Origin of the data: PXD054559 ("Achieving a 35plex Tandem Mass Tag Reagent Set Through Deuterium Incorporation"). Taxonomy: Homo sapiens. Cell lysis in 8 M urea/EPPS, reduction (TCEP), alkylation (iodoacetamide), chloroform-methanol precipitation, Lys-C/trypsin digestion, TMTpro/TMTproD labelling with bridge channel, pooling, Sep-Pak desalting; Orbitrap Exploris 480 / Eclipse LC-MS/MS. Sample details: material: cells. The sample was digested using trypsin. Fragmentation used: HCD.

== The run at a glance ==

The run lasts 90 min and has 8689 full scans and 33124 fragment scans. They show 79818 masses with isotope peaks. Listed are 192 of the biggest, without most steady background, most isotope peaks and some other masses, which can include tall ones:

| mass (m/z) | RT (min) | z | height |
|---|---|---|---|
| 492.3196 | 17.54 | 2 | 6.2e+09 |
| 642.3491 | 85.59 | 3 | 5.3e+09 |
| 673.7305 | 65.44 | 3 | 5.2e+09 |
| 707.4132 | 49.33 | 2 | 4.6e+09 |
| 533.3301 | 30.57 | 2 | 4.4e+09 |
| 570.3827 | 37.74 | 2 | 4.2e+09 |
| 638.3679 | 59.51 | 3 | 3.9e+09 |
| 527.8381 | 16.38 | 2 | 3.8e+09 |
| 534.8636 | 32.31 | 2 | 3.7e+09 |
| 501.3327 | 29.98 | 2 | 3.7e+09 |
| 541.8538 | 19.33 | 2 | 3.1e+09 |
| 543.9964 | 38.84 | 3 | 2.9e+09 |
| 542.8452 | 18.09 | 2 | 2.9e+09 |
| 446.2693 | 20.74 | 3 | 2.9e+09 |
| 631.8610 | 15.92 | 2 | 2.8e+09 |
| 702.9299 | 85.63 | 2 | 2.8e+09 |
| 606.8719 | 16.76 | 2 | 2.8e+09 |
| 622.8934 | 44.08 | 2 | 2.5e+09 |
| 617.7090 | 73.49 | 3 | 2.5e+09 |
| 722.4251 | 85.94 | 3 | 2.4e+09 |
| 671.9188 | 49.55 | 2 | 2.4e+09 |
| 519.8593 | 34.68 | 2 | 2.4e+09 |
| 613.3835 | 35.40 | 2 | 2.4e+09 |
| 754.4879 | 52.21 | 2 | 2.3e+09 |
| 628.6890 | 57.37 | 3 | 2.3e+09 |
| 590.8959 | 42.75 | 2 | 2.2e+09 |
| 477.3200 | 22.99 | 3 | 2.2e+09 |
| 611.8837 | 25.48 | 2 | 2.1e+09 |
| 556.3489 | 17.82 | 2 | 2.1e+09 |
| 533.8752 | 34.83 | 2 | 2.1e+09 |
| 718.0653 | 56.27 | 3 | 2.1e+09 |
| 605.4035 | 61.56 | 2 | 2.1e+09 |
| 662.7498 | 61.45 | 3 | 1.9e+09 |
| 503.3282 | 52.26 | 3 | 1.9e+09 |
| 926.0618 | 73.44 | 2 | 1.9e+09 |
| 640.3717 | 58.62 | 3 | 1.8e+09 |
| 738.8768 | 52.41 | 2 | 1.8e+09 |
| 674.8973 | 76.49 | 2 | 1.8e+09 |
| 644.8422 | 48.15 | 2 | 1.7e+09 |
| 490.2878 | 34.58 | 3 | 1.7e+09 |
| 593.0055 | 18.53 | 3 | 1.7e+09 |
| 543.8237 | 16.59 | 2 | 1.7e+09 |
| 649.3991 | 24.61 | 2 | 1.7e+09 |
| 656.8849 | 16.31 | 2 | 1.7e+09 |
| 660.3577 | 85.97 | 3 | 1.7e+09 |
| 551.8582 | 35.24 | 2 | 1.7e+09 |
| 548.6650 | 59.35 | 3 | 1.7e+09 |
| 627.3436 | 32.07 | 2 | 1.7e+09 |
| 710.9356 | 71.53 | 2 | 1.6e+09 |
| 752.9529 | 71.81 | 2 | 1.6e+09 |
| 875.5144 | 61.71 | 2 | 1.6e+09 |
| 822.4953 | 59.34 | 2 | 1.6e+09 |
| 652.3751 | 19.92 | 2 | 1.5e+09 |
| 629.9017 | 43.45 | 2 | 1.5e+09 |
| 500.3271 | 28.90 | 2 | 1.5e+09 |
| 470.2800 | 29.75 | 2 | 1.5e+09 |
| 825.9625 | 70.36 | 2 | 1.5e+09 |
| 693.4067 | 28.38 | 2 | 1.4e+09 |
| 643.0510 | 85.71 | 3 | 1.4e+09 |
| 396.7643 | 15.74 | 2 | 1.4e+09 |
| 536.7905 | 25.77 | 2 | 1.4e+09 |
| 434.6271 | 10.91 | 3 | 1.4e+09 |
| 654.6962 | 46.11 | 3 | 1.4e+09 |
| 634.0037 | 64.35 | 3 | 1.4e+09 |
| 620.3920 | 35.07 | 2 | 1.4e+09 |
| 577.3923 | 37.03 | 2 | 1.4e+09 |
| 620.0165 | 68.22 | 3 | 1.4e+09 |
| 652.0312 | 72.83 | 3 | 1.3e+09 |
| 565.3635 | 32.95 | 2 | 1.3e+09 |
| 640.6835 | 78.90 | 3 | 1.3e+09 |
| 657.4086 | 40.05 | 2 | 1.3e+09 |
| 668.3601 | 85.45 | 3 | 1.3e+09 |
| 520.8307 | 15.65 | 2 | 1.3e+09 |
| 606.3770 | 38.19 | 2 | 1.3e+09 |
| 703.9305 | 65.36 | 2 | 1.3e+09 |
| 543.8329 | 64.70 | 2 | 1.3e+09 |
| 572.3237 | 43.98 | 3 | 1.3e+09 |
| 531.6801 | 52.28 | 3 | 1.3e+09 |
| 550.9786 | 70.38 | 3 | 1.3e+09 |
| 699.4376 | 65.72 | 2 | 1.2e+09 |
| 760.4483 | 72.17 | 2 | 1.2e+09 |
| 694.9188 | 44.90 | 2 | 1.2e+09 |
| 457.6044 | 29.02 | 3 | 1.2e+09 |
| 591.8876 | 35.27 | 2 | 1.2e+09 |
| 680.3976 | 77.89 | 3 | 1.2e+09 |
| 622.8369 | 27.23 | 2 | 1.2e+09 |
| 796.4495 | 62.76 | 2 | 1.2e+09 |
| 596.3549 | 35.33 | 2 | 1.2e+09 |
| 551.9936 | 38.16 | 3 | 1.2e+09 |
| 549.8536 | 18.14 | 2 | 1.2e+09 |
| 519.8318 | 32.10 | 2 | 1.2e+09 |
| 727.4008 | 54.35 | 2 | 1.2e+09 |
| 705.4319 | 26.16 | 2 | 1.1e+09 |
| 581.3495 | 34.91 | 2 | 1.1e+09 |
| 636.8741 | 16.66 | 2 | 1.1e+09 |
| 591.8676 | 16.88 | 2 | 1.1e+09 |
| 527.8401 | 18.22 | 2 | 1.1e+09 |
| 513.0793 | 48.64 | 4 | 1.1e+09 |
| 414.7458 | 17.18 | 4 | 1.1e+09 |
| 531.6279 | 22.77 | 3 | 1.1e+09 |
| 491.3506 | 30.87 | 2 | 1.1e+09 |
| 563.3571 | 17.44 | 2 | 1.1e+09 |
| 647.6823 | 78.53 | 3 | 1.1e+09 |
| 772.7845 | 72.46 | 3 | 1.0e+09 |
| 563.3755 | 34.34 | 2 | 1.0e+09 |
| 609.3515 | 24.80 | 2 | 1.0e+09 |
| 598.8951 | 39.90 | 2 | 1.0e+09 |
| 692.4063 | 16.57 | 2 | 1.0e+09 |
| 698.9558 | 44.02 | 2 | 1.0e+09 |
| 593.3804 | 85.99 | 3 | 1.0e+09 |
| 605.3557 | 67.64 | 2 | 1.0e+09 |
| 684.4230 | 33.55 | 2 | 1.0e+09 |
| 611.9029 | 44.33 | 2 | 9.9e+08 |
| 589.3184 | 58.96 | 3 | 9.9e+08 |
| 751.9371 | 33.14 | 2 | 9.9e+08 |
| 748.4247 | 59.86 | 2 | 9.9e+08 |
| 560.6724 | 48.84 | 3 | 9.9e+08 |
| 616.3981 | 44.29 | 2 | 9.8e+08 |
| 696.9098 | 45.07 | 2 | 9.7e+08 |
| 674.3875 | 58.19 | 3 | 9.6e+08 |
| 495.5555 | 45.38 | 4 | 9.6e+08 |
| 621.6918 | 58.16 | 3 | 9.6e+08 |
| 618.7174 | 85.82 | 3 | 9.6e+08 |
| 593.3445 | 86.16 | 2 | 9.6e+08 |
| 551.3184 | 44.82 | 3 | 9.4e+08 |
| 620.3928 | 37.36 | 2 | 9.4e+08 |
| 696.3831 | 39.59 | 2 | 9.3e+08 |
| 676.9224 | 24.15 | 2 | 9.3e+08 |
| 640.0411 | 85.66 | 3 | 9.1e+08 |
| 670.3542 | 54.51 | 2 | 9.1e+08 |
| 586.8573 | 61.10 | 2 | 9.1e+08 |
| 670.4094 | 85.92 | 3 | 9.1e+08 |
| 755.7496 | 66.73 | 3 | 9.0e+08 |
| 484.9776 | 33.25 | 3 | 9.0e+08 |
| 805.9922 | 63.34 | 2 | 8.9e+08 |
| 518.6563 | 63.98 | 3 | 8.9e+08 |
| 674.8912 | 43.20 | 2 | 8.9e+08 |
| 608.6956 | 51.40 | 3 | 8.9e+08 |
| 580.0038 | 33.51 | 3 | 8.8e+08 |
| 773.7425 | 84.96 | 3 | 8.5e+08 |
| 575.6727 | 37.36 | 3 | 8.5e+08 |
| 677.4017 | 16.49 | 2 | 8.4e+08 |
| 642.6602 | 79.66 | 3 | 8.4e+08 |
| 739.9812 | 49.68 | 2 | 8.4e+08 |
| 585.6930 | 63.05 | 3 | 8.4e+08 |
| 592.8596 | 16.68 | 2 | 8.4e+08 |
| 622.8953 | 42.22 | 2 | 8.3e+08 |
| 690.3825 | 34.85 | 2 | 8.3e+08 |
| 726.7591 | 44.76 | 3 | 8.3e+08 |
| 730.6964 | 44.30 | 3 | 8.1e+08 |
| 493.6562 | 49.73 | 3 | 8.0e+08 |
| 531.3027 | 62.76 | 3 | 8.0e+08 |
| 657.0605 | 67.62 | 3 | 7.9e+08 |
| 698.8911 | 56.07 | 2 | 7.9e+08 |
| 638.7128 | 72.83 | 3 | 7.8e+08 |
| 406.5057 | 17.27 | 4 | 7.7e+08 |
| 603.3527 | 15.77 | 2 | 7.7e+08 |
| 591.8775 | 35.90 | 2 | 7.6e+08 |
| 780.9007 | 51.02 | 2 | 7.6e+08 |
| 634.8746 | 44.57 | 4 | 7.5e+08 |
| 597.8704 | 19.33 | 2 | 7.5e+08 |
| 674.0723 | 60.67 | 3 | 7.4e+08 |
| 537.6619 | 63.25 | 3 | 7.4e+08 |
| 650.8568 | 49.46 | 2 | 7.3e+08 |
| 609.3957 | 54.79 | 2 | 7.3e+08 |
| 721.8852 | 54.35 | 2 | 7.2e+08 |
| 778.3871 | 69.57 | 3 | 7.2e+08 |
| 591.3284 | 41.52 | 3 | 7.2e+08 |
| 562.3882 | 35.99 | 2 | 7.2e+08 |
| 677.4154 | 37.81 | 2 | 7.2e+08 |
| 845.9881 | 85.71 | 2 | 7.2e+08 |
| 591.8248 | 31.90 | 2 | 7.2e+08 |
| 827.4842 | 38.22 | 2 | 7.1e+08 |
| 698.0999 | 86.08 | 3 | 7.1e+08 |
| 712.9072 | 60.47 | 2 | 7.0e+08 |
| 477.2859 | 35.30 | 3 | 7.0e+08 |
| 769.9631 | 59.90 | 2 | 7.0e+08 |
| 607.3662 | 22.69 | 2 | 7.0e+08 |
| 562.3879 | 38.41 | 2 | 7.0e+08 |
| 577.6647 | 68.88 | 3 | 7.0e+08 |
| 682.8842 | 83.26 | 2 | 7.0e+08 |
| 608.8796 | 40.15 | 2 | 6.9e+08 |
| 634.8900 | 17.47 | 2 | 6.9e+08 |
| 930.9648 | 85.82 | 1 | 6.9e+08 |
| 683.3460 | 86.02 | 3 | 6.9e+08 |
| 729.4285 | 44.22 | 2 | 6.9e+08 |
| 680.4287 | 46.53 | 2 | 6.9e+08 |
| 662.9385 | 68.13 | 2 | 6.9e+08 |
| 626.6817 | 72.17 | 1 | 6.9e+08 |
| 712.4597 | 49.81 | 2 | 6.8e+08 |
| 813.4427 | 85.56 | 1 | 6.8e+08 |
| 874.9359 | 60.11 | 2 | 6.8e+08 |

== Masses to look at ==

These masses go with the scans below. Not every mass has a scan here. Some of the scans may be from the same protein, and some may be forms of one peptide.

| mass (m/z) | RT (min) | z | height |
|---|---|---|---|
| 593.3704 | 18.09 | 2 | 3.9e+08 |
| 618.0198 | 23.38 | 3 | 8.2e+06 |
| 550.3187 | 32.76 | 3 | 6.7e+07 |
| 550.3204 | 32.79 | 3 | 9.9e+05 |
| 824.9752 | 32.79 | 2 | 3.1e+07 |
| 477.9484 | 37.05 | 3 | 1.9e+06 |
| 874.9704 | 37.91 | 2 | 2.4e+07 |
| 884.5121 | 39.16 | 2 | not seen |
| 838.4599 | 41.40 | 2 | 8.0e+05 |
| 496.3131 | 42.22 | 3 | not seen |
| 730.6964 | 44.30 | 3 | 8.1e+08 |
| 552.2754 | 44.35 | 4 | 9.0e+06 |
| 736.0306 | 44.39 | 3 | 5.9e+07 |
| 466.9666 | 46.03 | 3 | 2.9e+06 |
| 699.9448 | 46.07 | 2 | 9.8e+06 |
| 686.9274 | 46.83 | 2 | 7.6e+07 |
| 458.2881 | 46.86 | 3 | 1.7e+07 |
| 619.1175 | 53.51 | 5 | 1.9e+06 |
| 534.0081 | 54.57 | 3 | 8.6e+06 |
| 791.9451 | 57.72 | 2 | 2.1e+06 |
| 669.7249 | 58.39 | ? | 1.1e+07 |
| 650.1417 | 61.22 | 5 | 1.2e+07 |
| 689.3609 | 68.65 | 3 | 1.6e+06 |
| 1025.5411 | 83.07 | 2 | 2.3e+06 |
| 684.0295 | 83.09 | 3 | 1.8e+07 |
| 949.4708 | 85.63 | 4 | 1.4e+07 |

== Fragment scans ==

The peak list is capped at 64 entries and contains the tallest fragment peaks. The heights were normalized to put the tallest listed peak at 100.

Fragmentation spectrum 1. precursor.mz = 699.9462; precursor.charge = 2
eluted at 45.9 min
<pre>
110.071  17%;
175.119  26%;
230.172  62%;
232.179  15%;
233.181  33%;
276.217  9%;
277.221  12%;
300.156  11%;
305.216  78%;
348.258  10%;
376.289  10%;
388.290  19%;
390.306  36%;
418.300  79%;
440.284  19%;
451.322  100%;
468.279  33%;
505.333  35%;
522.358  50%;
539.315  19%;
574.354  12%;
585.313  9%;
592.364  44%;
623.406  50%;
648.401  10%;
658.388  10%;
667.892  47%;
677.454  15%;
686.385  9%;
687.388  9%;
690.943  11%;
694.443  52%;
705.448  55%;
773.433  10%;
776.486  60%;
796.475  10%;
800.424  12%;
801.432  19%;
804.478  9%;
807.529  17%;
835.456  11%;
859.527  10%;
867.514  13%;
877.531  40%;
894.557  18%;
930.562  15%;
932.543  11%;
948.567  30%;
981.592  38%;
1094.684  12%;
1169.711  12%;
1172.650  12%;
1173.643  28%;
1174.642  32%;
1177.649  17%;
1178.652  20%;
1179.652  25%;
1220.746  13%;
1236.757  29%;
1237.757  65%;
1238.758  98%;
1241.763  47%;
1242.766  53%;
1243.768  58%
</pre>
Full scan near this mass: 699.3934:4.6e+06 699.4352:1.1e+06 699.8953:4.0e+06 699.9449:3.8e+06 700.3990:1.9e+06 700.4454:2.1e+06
Fragment annotation:
| m/z | ion |
|---|---|
| 451.32 | y1 +K[+304.2071] |
| 522.36 | y2 +A |
| 623.41 | y3 +T |
| 694.44 | y4 +A |
| 807.53 | y5 +L |
| 894.56 | y6 +S |
| 981.59 | y7 +S |
| 418.30 | b1 +[+304.2071]-L |
| 505.33 | b2 +S |
| 592.36 | b3 +S |
| 705.45 | b4 +L |
| 776.49 | b5 +A |
| 877.53 | b6 +T |
| 948.57 | b7 +A |
| 574.35 | b3-H2O |
| 859.53 | b6-H2O |
| 930.56 | b7-H2O |
| 390.31 | a1 |
| 677.45 | a4 |
| 690.94 | precursor-H2O 2+ |
| 305.22 | cleaved tag |
Leading candidate: [+304.2071]-LSSLATAK[+304.2071]
Confidence: very high
Source protein: Serine/threonine-protein kinase haspin (HASPIN, Q8TF76)

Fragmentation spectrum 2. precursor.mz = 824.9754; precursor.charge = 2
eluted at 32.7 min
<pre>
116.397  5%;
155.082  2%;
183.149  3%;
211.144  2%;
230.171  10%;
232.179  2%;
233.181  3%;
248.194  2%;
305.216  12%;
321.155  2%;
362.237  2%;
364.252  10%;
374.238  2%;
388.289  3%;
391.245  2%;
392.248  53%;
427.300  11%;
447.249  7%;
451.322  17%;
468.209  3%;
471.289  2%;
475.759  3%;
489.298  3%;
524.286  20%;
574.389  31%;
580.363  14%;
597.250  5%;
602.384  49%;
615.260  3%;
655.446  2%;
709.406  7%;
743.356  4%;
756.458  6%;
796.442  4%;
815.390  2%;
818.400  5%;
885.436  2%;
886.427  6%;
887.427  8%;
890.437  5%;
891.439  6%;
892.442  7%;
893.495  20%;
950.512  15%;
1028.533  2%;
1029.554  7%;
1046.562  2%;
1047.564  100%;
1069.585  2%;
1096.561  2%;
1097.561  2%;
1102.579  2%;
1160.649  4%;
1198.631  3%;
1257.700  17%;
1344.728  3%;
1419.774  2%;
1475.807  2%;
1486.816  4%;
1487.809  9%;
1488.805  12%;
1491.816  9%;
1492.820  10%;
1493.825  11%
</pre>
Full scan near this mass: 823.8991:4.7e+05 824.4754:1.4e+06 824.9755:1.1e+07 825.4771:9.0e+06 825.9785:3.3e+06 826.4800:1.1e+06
Fragment annotation:
| m/z | ion |
|---|---|
| 451.32 | y1 +K[+304.2071] |
| 580.36 | y2 +E |
| 709.41 | y3 +E |
| 796.44 | y4 +S |
| 893.50 | y5 +P |
| 447.25 | y5 2+ |
| 950.51 | y6 +G |
| 475.76 | y6 2+ |
| 1047.56 | y7 +P |
| 524.29 | y7 2+ |
| 1160.65 | y8 +L |
| 1257.70 | y9 +P |
| 392.25 | b1 +[+304.2071]-S |
| 489.30 | b2 +P |
| 602.38 | b3 +L |
| 756.46 | b5 +PG |
| 1069.59 | b8 +PSE |
| 1198.63 | b9 +E |
| 1029.55 | y7-H2O |
| 471.29 | b2-H2O |
| 364.25 | a1 |
| 574.39 | a3 |
| 155.08 | int PG |
| 183.15 | int PL-CO |
| 211.14 | int PL |
| 468.21 | int PGPSE |
| 597.25 | int PGPSEE |
| 305.22 | cleaved tag |
Leading candidate: [+304.2071]-SPLPGPSEEK[+304.2071]
Confidence: very high
Source protein: Chromatin assembly factor 1 subunit B (CHAF1B, Q13112)

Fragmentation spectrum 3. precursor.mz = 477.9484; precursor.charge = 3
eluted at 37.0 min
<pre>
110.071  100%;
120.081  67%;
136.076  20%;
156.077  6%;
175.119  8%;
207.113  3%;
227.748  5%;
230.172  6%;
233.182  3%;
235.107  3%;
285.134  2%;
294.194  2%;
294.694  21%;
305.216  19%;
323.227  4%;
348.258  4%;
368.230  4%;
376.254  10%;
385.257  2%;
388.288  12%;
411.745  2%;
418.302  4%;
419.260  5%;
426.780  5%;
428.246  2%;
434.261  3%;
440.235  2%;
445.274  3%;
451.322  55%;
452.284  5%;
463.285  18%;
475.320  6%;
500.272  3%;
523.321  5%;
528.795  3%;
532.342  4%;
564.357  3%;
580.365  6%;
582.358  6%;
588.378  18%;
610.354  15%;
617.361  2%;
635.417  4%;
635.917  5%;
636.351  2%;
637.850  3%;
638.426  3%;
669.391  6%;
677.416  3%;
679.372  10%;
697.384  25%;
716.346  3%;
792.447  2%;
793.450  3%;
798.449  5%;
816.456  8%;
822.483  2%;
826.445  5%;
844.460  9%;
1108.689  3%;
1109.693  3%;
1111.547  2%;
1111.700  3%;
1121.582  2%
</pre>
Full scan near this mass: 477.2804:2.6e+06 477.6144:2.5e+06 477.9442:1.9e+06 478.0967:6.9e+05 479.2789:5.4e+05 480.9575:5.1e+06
Fragment annotation:
| m/z | ion |
|---|---|
| 451.32 | y1 +K[+304.2071] |
| 588.38 | y2 +H |
| 294.69 | y2 2+ |
| 368.23 | y3 2+ +F |
| 822.48 | y4 +S |
| 411.75 | y4 2+ |
| 528.80 | y6 2+ +SF |
| 376.25 | b1 +[+304.2071]-A |
| 463.29 | b2 +S |
| 610.35 | b3 +F |
| 697.38 | b4 +S |
| 844.46 | b5 +F |
| 445.27 | b2-H2O |
| 679.37 | b4-H2O |
| 826.45 | b5-H2O |
| 348.26 | a1 |
| 582.36 | a3 |
| 669.39 | a4 |
| 816.46 | a5 |
| 207.11 | int SF-CO |
| 235.11 | int SF |
| 285.13 | int FH |
| 110.07 | imm H |
| 120.08 | imm F |
| 305.22 | cleaved tag |
Leading candidate: [+304.2071]-ASFSFHK[+304.2071]
Confidence: very high
Source protein: Serine/threonine-protein kinase haspin (HASPIN, Q8TF76)

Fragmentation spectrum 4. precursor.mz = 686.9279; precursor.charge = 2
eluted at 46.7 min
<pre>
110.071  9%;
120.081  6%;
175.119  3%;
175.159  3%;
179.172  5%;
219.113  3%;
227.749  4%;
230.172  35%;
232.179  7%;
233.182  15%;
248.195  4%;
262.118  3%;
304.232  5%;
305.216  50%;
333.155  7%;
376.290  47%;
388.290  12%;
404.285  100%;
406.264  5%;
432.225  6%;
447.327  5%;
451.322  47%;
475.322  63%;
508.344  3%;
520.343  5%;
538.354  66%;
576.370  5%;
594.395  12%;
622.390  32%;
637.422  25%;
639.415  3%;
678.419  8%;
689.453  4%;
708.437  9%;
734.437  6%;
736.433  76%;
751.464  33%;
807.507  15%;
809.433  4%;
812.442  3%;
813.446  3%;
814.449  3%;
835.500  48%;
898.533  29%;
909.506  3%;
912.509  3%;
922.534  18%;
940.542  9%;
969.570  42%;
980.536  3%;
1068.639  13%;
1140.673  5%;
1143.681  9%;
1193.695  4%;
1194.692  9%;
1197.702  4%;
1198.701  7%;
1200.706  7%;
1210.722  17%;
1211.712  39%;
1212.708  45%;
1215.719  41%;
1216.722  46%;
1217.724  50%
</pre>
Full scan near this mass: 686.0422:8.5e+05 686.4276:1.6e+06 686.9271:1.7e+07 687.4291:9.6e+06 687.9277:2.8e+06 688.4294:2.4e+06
Fragment annotation:
| m/z | ion |
|---|---|
| 451.32 | y1 +K[+304.2071] |
| 538.35 | y2 +S |
| 637.42 | y3 +V |
| 751.46 | y4 +N |
| 898.53 | y5 +F |
| 969.57 | y6 +A |
| 404.29 | b1 +[+304.2071]-V |
| 475.32 | b2 +A |
| 622.39 | b3 +F |
| 736.43 | b4 +N |
| 835.50 | b5 +V |
| 922.53 | b6 +S |
| 520.34 | y2-H2O |
| 734.44 | y4-NH3 |
| 376.29 | a1 |
| 447.33 | a2 |
| 594.40 | a3 |
| 708.44 | a4 |
| 807.51 | a5 |
| 678.42 | precursor-NH3 2+ |
| 219.11 | int AF |
| 262.12 | int FN |
| 333.16 | int AFN |
| 432.23 | int AFNV |
| 120.08 | imm F |
| 305.22 | cleaved tag |
Leading candidate: [+304.2071]-VAFNVSK[+304.2071]
Confidence: very high
Source protein: Chromatin assembly factor 1 subunit B (CHAF1B, Q13112)

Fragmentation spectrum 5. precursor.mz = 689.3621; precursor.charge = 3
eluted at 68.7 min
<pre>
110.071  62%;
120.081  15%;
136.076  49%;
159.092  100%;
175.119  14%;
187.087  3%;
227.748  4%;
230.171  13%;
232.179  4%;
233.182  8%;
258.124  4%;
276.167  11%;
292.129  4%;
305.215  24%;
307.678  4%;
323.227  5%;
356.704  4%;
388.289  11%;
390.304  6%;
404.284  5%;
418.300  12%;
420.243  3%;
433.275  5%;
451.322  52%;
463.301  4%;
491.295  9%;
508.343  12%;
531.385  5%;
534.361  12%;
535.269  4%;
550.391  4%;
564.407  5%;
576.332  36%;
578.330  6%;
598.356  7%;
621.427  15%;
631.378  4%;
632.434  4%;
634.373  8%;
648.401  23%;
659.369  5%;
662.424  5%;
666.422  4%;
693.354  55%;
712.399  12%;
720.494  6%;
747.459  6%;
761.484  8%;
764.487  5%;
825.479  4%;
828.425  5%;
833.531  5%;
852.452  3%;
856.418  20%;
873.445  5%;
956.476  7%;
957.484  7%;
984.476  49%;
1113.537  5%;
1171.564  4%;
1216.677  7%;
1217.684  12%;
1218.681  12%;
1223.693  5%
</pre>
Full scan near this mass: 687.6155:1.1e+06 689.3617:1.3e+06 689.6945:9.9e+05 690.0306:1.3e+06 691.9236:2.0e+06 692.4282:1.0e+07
Fragment annotation:
| m/z | ion |
|---|---|
| 451.32 | y1 +K[+304.2071] |
| 598.36 | y2 +M[+15.9949] |
| 712.40 | y3 +N |
| 356.70 | y3 2+ |
| 825.48 | y4 +I |
| 491.30 | b1 +[+304.2071]-W |
| 578.33 | b2 +S |
| 693.35 | b3 +D |
| 856.42 | b4 +Y |
| 984.48 | b5 +Q |
| 534.36 | y2-CH4SO |
| 648.40 | y3-CH4SO |
| 761.48 | y4-CH4SO |
| 463.30 | a1 |
| 828.43 | a4 |
| 956.48 | a5 |
| 258.12 | int WA |
| 292.13 | int YQ |
| 136.08 | imm Y |
| 159.09 | imm W |
| 305.22 | cleaved tag |
| 957.48 | a5 13C |
Leading candidate: [+304.2071]-WSDYQWAINM[+15.9949]K[+304.2071]
Confidence: very high
Source protein: Mediator of RNA polymerase II transcription subunit 24 (MED24, O75448)

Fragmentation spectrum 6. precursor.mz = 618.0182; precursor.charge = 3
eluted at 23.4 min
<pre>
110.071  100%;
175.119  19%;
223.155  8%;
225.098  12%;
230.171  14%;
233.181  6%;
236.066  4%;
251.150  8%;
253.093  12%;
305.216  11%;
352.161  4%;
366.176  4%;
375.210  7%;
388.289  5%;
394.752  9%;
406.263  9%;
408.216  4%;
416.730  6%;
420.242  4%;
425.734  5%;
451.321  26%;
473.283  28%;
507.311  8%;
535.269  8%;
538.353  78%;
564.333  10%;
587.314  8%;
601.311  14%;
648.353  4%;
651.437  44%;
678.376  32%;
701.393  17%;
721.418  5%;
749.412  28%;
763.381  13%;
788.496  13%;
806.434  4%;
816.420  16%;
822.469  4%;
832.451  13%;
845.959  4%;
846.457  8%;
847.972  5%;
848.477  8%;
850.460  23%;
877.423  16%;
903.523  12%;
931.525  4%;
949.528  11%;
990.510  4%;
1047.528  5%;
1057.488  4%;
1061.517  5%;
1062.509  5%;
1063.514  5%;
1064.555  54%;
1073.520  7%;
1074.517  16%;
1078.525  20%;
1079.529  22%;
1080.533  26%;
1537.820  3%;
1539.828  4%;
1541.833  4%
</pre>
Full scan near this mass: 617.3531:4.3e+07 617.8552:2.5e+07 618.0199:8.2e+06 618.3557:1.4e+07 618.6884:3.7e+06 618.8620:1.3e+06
Fragment annotation:
| m/z | ion |
|---|---|
| 451.32 | y1 +K[+304.2071] |
| 538.35 | y2 +S |
| 651.44 | y3 +L |
| 788.50 | y4 +H |
| 394.75 | y4 2+ |
| 903.52 | y5 +D |
| 406.26 | b1 +[+304.2071]-T |
| 507.31 | b2 +T |
| 564.33 | b3 +G |
| 678.38 | b4 +N |
| 749.41 | b5 +A |
| 850.46 | b6 +T |
| 949.53 | b7 +V |
| 1064.56 | b8 +D |
| 601.31 | b9 2+ +H |
| 832.45 | b6-H2O |
| 931.53 | b7-H2O |
| 1047.53 | b8-NH3 |
| 721.42 | a5 |
| 822.47 | a6 |
| 223.16 | int HL-CO |
| 225.10 | int DH-CO |
| 251.15 | int HL |
| 253.09 | int DH |
| 352.16 | int VDH |
| 366.18 | int DHL |
| 110.07 | imm H |
| 305.22 | cleaved tag |
Leading candidate: [+304.2071]-TTGNATVDHLSK[+304.2071]
Confidence: very high
Source protein: E3 ubiquitin-protein ligase RING1 (RING1, Q06587)

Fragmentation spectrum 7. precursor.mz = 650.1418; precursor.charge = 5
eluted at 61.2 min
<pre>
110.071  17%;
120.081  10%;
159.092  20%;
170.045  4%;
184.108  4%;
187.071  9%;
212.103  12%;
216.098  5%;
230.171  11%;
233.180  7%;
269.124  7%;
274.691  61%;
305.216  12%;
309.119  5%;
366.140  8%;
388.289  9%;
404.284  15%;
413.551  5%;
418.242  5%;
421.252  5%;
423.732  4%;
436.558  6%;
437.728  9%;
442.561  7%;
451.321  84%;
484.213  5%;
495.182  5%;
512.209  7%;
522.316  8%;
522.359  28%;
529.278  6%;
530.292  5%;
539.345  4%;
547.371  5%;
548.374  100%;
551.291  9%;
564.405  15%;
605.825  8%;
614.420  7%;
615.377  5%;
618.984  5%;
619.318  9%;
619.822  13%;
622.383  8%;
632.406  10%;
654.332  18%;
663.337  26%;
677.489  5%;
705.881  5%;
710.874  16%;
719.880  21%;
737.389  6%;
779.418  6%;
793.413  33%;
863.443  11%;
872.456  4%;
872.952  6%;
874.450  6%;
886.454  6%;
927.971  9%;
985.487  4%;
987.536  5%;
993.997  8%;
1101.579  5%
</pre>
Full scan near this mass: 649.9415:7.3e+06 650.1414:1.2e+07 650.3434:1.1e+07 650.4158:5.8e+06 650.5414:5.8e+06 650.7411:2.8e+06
Fragment annotation:
| m/z | ion |
|---|---|
| 451.32 | y1 +K[+304.2071] |
| 548.37 | y2 +P |
| 274.69 | y2 2+ |
| 530.29 | y8 2+ |
| 737.39 | b5 |
| 874.45 | b6 +H |
| 437.73 | b6 2+ |
| 987.54 | b7 +I |
| 1101.58 | b8 +N |
| 551.29 | b8 2+ |
| 619.82 | b9 2+ +H |
| 413.55 | b9 3+ |
| 663.34 | b10 2+ +S |
| 442.56 | b10 3+ |
| 719.88 | b11 2+ +I |
| 793.41 | b12 2+ +F |
| 529.28 | b12 3+ |
| 886.45 | b13 2+ +W |
| 994.00 | b15 2+ +TN |
| 654.33 | b10-H2O 2+ |
| 710.87 | b11-H2O 2+ |
| 927.97 | b14-H2O 2+ |
| 985.49 | b15-NH3 2+ |
| 184.11 | int PN-CO |
| 187.07 | int GE |
| 212.10 | int PN |
| 216.10 | int TN |
| 269.12 | int PNG |
| 512.21 | int PNGGGE |
| 110.07 | imm H |
| 120.08 | imm F |
| 159.09 | imm W |
| 305.22 | cleaved tag |
Leading candidate: [+304.2071]-FNGGGHINHSIFWTNLSPNGGGEPK[+304.2071] via the M+1 peak
Confidence: high
Source protein: Superoxide dismutase [Mn], mitochondrial (SOD2, P04179)

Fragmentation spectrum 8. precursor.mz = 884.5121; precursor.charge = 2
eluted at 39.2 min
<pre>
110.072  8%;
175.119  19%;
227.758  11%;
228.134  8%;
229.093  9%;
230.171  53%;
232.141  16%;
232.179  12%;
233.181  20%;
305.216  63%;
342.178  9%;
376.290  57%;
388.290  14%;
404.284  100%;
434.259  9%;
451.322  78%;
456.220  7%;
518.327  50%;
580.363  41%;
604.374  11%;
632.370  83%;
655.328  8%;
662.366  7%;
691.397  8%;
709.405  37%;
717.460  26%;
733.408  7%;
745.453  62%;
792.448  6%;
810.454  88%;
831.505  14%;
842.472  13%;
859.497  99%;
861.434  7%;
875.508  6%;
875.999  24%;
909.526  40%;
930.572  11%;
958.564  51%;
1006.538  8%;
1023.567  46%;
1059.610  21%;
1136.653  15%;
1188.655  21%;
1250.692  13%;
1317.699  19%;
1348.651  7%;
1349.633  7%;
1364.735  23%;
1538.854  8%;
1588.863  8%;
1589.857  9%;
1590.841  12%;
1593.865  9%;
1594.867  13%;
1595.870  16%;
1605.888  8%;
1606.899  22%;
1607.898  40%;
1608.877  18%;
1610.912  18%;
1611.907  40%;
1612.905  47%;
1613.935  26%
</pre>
Fragment annotation:
| m/z | ion |
|---|---|
| 451.32 | y1 +K[+304.2071] |
| 580.36 | y2 +E |
| 709.41 | y3 +E |
| 810.45 | y4 +T |
| 909.53 | y5 +V |
| 1023.57 | y6 +N |
| 1136.65 | y7 +L |
| 1250.69 | y8 +N |
| 1364.74 | y9 +N |
| 404.28 | b1 +[+304.2071]-V |
| 518.33 | b2 +N |
| 632.37 | b3 +N |
| 745.45 | b4 +L |
| 859.50 | b5 +N |
| 958.56 | b6 +V |
| 1059.61 | b7 +T |
| 1188.66 | b8 +E |
| 1317.70 | b9 +E |
| 691.40 | y3-H2O |
| 792.45 | y4-H2O |
| 1006.54 | y6-NH3 |
| 842.47 | b5-NH3 |
| 376.29 | a1 |
| 604.37 | a3 |
| 717.46 | a4 |
| 831.51 | a5 |
| 930.57 | a6 |
| 875.51 | precursor-H2O 2+ |
| 876.00 | precursor-NH3 2+ |
| 228.13 | int NL |
| 229.09 | int NN |
| 342.18 | int NNL |
| 456.22 | int NNLN |
| 305.22 | cleaved tag |
Leading candidate: [+304.2071]-VNNLNVTEEK[+304.2071]
Confidence: very high
Source protein: Superoxide dismutase [Mn], mitochondrial (SOD2, P04179)

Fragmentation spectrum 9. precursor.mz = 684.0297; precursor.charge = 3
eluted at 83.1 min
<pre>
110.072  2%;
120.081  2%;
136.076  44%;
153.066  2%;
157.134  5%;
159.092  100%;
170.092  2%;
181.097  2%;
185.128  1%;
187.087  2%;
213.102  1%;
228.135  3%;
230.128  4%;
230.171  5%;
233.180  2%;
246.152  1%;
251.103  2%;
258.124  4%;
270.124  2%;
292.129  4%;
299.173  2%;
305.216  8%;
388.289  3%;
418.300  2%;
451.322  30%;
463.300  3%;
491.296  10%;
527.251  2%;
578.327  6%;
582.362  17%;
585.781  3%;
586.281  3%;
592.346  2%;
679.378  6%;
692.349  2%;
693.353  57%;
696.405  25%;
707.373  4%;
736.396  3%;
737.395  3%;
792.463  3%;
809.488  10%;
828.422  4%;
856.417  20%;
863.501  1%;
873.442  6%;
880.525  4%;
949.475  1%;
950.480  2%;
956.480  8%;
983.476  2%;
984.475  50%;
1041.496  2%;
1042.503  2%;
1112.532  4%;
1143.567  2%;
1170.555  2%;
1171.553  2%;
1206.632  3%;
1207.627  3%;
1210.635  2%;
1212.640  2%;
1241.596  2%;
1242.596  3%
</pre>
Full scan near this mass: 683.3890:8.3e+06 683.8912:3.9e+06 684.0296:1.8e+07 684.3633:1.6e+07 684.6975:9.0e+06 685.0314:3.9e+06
Relative to scan 5, the neutral mass is about 16.00 Da lighter. The peaks in common include that scan's b1, b2, b3, b4, b5 and y1. Moved by the same mass: scan 5's y2 to 582.36, y3 to 696.41, y4 to 809.49.
Fragment annotation:
| m/z | ion |
|---|---|
| 451.32 | y1 +K[+304.2071] |
| 582.36 | y2 +M |
| 696.41 | y3 +N |
| 809.49 | y4 +I |
| 880.53 | y5 +A |
| 491.30 | b1 +[+304.2071]-W |
| 578.33 | b2 +S |
| 693.35 | b3 +D |
| 856.42 | b4 +Y |
| 984.48 | b5 +Q |
| 1170.56 | b6 +W |
| 1241.60 | b7 +A |
| 792.46 | y4-NH3 |
| 863.50 | y5-NH3 |
| 463.30 | a1 |
| 828.42 | a4 |
| 956.48 | a5 |
| 157.13 | int AI-CO |
| 185.13 | int AI |
| 228.14 | int IN |
| 230.13 | int WA-CO |
| 258.12 | int WA |
| 292.13 | int YQ |
| 299.17 | int AIN |
| 136.08 | imm Y |
| 159.09 | imm W |
| 305.22 | cleaved tag |
| 1171.55 | b6 13C |
Leading candidate: [+304.2071]-WSDYQWAINMK[+304.2071]
Confidence: very high
Source protein: Mediator of RNA polymerase II transcription subunit 24 (MED24, O75448)

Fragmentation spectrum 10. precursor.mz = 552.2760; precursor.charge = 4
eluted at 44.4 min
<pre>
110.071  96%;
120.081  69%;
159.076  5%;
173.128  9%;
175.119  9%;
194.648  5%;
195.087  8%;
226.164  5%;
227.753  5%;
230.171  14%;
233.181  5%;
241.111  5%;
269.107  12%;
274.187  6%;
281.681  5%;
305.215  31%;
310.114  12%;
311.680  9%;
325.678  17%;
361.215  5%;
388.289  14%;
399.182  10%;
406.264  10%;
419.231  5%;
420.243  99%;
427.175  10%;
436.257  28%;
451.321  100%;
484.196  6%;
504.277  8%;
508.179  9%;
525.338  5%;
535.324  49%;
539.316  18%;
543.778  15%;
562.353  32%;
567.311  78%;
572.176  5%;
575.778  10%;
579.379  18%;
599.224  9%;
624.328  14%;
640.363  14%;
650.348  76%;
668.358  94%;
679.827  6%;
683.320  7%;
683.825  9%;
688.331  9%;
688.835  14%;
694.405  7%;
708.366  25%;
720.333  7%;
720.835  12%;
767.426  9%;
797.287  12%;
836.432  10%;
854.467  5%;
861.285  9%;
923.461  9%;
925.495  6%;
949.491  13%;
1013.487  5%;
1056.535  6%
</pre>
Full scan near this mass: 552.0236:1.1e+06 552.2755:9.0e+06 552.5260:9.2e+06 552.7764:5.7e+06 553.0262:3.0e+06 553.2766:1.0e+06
Fragment annotation:
| m/z | ion |
|---|---|
| 451.32 | y1 +K[+304.2071] |
| 226.16 | y1 2+ |
| 579.38 | y2 +Q |
| 694.41 | y3 +D |
| 1013.49 | y6 +GDM[+15.9949] |
| 575.78 | y7 2+ +H |
| 720.33 | y10 2+ +SAM |
| 420.24 | b1 +[+304.2071]-D |
| 567.31 | b2 +F |
| 668.36 | b3 +T |
| 767.43 | b4 +V |
| 925.50 | b6 +SA |
| 1056.54 | b7 +M |
| 683.32 | b10 2+ +HGD |
| 562.35 | y2-NH3 |
| 281.68 | y2-NH3 2+ |
| 949.49 | y6-CH4SO |
| 543.78 | y7-CH4SO 2+ |
| 688.33 | y10-CH4SO 2+ |
| 650.35 | b3-H2O |
| 539.32 | a2 |
| 640.36 | a3 |
| 159.08 | int SA |
| 195.09 | int HG |
| 241.11 | int MH-CO |
| 269.11 | int MH |
| 310.11 | int HGD |
| 427.18 | int SAMH |
| 110.07 | imm H |
| 120.08 | imm F |
| 305.22 | cleaved tag |
| 683.83 | b10 2+ 13C |
| 688.84 | y10-CH4SO 2+ 13C |
Leading candidate: [+304.2071]-DFTVSAMHGDM[+15.9949]DQK[+304.2071]
Confidence: very high
Source protein: Eukaryotic initiation factor 4A-I (EIF4A1, P60842)

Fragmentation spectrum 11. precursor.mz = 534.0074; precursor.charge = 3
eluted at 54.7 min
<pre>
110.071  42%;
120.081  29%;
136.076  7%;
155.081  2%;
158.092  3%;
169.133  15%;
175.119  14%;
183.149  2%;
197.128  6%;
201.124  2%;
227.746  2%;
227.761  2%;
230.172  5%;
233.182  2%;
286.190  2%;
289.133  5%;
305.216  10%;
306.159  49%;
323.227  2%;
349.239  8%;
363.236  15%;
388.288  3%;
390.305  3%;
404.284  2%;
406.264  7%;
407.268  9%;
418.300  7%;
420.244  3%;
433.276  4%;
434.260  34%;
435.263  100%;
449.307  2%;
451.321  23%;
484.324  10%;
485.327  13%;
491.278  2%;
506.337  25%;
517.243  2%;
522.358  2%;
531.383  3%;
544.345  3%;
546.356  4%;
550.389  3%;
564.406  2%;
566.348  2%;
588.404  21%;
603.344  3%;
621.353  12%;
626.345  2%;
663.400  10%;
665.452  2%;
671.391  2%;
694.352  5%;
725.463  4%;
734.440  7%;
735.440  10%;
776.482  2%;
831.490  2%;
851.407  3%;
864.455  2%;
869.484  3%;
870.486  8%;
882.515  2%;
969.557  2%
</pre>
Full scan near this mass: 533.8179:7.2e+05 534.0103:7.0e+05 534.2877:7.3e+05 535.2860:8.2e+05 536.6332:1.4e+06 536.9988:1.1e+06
Fragment annotation: none made
Leading candidate: unidentified

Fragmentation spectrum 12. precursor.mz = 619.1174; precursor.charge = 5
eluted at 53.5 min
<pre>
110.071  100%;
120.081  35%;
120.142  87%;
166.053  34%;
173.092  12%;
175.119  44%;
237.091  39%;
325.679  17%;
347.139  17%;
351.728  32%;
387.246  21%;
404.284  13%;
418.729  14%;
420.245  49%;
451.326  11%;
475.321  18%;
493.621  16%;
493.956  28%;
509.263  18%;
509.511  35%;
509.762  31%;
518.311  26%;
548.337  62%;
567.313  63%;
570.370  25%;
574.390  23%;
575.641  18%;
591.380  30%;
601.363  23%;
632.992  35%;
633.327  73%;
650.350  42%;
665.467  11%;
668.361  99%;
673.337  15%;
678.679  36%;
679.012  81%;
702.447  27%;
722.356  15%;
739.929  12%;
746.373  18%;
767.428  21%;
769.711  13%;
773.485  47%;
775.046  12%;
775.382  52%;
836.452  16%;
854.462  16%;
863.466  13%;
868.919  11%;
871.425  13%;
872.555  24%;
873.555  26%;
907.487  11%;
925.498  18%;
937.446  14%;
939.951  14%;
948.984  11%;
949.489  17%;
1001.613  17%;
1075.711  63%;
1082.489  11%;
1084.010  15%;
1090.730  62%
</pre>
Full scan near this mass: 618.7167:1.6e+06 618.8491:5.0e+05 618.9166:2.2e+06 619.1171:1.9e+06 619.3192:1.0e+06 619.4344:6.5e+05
Fragment annotation:
| m/z | ion |
|---|---|
| 175.12 | y1 +R |
| 518.31 | y4 +VIM |
| 739.93 | y9 2+ |
| 493.62 | y9 3+ |
| 575.64 | y11 3+ +MD |
| 948.98 | y13 2+ +GD |
| 632.99 | y13 3+ |
| 678.68 | y14 3+ +H |
| 722.36 | y15 3+ +M |
| 775.05 | y17 3+ +SA |
| 420.25 | b1 +[+304.2071]-D |
| 567.31 | b2 +F |
| 668.36 | b3 +T |
| 767.43 | b4 +V |
| 854.46 | b5 +S |
| 925.50 | b6 +A |
| 650.35 | b3-H2O |
| 836.45 | b5-H2O |
| 907.49 | b6-H2O |
| 110.07 | imm H |
| 120.08 | imm F |
| 493.96 | y9 3+ 13C |
| 633.33 | y13 3+ 13C |
| 679.01 | y14 3+ 13C |
| 775.38 | y17 3+ 13C |
| 949.49 | y13 2+ 13C |
Leading candidate: [+304.2071]-DFTVSAMHGDMDQK[+304.2071]ERDVIMR via the M+2 peak
Confidence: very high
Source protein: Eukaryotic initiation factor 4A-I (EIF4A1, P60842)

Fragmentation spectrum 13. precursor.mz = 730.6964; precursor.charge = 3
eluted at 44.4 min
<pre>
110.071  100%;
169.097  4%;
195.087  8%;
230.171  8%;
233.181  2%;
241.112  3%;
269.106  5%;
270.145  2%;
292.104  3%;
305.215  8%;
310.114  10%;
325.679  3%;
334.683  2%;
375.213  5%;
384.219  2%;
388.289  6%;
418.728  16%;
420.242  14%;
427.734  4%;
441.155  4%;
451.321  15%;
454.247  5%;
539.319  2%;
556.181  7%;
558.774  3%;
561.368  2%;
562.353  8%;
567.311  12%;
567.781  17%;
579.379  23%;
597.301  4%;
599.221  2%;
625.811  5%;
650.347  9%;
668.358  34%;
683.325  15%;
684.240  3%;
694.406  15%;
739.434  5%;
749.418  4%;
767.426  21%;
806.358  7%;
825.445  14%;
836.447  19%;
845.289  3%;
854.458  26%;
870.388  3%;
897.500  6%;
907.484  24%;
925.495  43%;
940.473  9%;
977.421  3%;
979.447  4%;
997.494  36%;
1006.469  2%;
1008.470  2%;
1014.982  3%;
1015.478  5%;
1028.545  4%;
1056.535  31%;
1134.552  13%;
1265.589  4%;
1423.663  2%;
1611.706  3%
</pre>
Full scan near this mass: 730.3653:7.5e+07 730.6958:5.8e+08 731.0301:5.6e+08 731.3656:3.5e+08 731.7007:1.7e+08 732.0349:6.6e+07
Compared with scan 10, this peptide measures about 16.01 Da lighter. The peaks in common include scan 10's b3, b4, b6, b7, b10 2+, y1, y2 and y3. Shifted by that mass, divided by the ion's charge: that scan's y6 to 997.49, y7 2+ to 567.78.
Fragment annotation:
| m/z | ion |
|---|---|
| 451.32 | y1 +K[+304.2071] |
| 579.38 | y2 +Q |
| 694.41 | y3 +D |
| 825.45 | y4 +M |
| 940.47 | y5 +D |
| 997.49 | y6 +G |
| 1134.55 | y7 +H |
| 567.78 | y7 2+ |
| 1265.59 | y8 +M |
| 1423.66 | y10 +SA |
| 420.24 | b1 +[+304.2071]-D |
| 567.31 | b2 +F |
| 668.36 | b3 +T |
| 767.43 | b4 +V |
| 854.46 | b5 +S |
| 925.50 | b6 +A |
| 1056.54 | b7 +M |
| 597.30 | b8 2+ +H |
| 625.81 | b9 2+ +G |
| 683.33 | b10 2+ +D |
| 1611.71 | b12 +MD |
| 806.36 | b12 2+ |
| 870.39 | b13 2+ +Q |
| 561.37 | y2-H2O |
| 562.35 | y2-NH3 |
| 558.77 | y7-H2O 2+ |
| 650.35 | b3-H2O |
| 749.42 | b4-H2O |
| 836.45 | b5-H2O |
| 907.48 | b6-H2O |
| 539.32 | a2 |
| 739.43 | a4 |
| 897.50 | a6 |
| 1028.55 | a7 |
| 195.09 | int HG |
| 241.11 | int MH-CO |
| 269.11 | int MH |
| 310.11 | int HGD |
| 441.16 | int MHGD |
| 110.07 | imm H |
| 305.22 | cleaved tag |
Leading candidate: [+304.2071]-DFTVSAMHGDMDQK[+304.2071]
Confidence: very high
Source protein: Eukaryotic initiation factor 4A-I (EIF4A1, P60842)

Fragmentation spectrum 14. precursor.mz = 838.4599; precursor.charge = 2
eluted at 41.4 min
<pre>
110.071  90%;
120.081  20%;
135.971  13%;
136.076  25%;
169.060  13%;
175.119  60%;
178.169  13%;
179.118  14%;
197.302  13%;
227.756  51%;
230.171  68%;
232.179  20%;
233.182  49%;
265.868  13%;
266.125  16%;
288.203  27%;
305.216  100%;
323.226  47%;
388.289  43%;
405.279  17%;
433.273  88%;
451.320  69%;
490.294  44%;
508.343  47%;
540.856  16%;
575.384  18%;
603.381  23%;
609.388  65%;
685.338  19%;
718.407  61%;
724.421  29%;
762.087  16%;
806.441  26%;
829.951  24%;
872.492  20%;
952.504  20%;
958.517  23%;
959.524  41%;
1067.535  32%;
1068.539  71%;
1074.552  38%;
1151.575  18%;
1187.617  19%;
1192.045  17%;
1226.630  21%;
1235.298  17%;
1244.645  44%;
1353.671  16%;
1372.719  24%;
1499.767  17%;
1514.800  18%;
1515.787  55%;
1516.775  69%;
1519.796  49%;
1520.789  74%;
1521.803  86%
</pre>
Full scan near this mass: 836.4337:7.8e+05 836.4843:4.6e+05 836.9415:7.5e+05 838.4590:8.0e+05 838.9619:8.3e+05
Fragment annotation:
| m/z | ion |
|---|---|
| 451.32 | y1 +K[+304.2071] |
| 508.34 | y2 +G |
| 609.39 | y3 +T |
| 724.42 | y4 +D |
| 958.52 | y6 +SF |
| 433.27 | b1 +[+304.2071]-Q |
| 490.29 | b2 +G |
| 603.38 | b3 +L |
| 718.41 | b4 +D |
| 952.50 | b6 +SF |
| 1067.54 | b7 +D |
| 1226.63 | y9-NH3 |
| 405.28 | a1 |
| 575.38 | a3 |
| 829.95 | precursor-NH3 2+ |
| 120.08 | imm F |
| 305.22 | cleaved tag |
Leading candidate: [+304.2071]-QGLDSFDTGK[+304.2071]
Confidence: very high
Source protein: Elongin-A (ELOA, Q14241)

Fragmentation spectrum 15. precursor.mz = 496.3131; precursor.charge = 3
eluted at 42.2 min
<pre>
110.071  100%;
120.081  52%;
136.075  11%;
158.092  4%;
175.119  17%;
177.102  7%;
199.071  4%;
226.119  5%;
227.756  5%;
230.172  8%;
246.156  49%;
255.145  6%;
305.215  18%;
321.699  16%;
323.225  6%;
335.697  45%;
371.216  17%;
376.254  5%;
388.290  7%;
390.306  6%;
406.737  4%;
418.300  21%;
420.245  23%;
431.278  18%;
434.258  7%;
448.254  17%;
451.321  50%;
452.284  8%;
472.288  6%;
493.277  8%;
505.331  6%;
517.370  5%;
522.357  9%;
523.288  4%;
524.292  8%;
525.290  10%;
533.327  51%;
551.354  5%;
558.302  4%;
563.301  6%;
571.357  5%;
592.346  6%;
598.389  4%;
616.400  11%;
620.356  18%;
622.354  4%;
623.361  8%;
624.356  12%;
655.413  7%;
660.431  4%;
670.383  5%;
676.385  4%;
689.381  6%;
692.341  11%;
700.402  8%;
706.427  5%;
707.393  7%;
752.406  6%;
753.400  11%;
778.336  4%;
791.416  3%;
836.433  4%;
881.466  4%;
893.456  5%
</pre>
Fragment annotation: none made
Leading candidate: no confident match

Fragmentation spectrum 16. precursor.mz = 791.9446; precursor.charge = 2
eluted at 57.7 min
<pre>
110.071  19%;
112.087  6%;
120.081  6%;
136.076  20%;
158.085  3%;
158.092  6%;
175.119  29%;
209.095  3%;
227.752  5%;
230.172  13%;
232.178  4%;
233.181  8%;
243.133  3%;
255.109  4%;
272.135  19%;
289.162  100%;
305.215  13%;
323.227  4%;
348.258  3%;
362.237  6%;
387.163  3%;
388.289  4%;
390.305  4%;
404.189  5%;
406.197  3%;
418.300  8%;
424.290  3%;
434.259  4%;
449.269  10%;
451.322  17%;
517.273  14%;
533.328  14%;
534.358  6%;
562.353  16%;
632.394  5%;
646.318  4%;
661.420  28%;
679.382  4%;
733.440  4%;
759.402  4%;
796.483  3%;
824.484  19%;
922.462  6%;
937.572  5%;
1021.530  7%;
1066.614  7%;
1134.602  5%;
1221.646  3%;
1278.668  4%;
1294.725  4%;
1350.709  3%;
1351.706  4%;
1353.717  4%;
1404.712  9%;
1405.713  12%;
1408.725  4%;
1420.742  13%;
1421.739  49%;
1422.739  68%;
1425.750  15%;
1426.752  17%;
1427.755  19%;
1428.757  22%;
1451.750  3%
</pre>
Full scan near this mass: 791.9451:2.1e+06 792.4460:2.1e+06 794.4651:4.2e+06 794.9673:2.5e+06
Fragment annotation:
| m/z | ion |
|---|---|
| 175.12 | y1 +R |
| 289.16 | y2 +N |
| 404.19 | y3 +D |
| 517.27 | y4 +I |
| 646.32 | y5 +E |
| 759.40 | y6 +L |
| 922.46 | y7 +Y |
| 1021.53 | y8 +V |
| 1221.65 | y10 +SI |
| 362.24 | b1 +[+304.2071]-G |
| 449.27 | b2 +S |
| 562.35 | b3 +I |
| 661.42 | b4 +V |
| 824.48 | b5 +Y |
| 937.57 | b6 +L |
| 1066.61 | b7 +E |
| 1294.73 | b9 +ID |
| 158.09 | y1-NH3 |
| 272.14 | y2-NH3 |
| 387.16 | y3-NH3 |
| 534.36 | a3 |
| 243.13 | int LE |
| 406.20 | int YLE |
| 112.09 | imm R-NH3 |
| 136.08 | imm Y |
| 305.22 | cleaved tag |
Leading candidate: [+304.2071]-GSIVYLEIDNR
Confidence: very high
Source protein: Neurogenic locus notch homolog protein 1 (NOTCH1, P46531)

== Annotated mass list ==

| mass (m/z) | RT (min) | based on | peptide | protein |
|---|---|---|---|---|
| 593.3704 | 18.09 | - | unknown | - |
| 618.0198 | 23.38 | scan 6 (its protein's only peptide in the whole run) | [+304.2071]-TTGNATVDHLSK[+304.2071] | RING1 (rests on one peptide) |
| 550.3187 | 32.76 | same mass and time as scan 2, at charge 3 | [+304.2071]-SPLPGPSEEK[+304.2071] | CHAF1B |
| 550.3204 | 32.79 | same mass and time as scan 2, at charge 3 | [+304.2071]-SPLPGPSEEK[+304.2071] | CHAF1B |
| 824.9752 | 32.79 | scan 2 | [+304.2071]-SPLPGPSEEK[+304.2071] | CHAF1B |
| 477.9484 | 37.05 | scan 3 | [+304.2071]-ASFSFHK[+304.2071] | HASPIN |
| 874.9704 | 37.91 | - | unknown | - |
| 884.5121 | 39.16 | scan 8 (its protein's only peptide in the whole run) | [+304.2071]-VNNLNVTEEK[+304.2071] | SOD2 (rests on one peptide) |
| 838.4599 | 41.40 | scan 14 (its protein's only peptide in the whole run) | [+304.2071]-QGLDSFDTGK[+304.2071] | ELOA (rests on one peptide) |
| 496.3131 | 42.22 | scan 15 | unknown | - |
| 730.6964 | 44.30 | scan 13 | [+304.2071]-DFTVSAMHGDMDQK[+304.2071] | EIF4A1 |
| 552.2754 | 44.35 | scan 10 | [+304.2071]-DFTVSAMHGDM[+15.9949]DQK[+304.2071] | EIF4A1 |
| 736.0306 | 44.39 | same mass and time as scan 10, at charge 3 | [+304.2071]-DFTVSAMHGDM[+15.9949]DQK[+304.2071] | EIF4A1 |
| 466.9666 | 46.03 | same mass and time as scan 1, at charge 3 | [+304.2071]-LSSLATAK[+304.2071] | HASPIN |
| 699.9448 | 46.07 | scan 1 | [+304.2071]-LSSLATAK[+304.2071] | HASPIN |
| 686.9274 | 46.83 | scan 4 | [+304.2071]-VAFNVSK[+304.2071] | CHAF1B |
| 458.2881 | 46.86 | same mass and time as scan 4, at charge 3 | [+304.2071]-VAFNVSK[+304.2071] | CHAF1B |
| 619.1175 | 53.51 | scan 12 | [+304.2071]-DFTVSAMHGDMDQK[+304.2071]ERDVIMR via the M+2 peak | EIF4A1 |
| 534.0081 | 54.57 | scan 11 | unknown | - |
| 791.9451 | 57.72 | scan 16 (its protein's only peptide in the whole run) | [+304.2071]-GSIVYLEIDNR | NOTCH1 (rests on one peptide) |
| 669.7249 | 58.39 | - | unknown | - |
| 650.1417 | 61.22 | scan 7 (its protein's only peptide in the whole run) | [+304.2071]-FNGGGHINHSIFWTNLSPNGGGEPK[+304.2071] via the M+1 peak | SOD2 (rests on one peptide) |
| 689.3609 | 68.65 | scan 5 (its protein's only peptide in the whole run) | [+304.2071]-WSDYQWAINM[+15.9949]K[+304.2071] | MED24 (rests on one peptide) |
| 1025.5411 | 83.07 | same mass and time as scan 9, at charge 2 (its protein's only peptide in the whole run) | [+304.2071]-WSDYQWAINMK[+304.2071] | MED24 (rests on one peptide) |
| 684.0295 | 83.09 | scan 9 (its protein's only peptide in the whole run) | [+304.2071]-WSDYQWAINMK[+304.2071] | MED24 (rests on one peptide) |
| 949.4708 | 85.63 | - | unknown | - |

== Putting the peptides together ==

- Scans 1 and 3: 2 peptides of Serine/threonine-protein kinase haspin (HASPIN, Q8TF76). These scans cover residues 386-392 and 619-626 of its 798 residues.
- Scans 2 and 4: 2 peptides of Chromatin assembly factor 1 subunit B (CHAF1B, Q13112). These scans cover residues 205-211 and 458-467 of its 559 residues.
- Scans 7 and 8: 2 peptides of Superoxide dismutase [Mn], mitochondrial (SOD2, P04179). These scans cover residues 59-68 and 90-114 of its 222 residues.
- Scans 10, 12 and 13: 2 peptides of Eukaryotic initiation factor 4A-I (EIF4A1, P60842). These scans cover residues 296-316 of its 406 residues.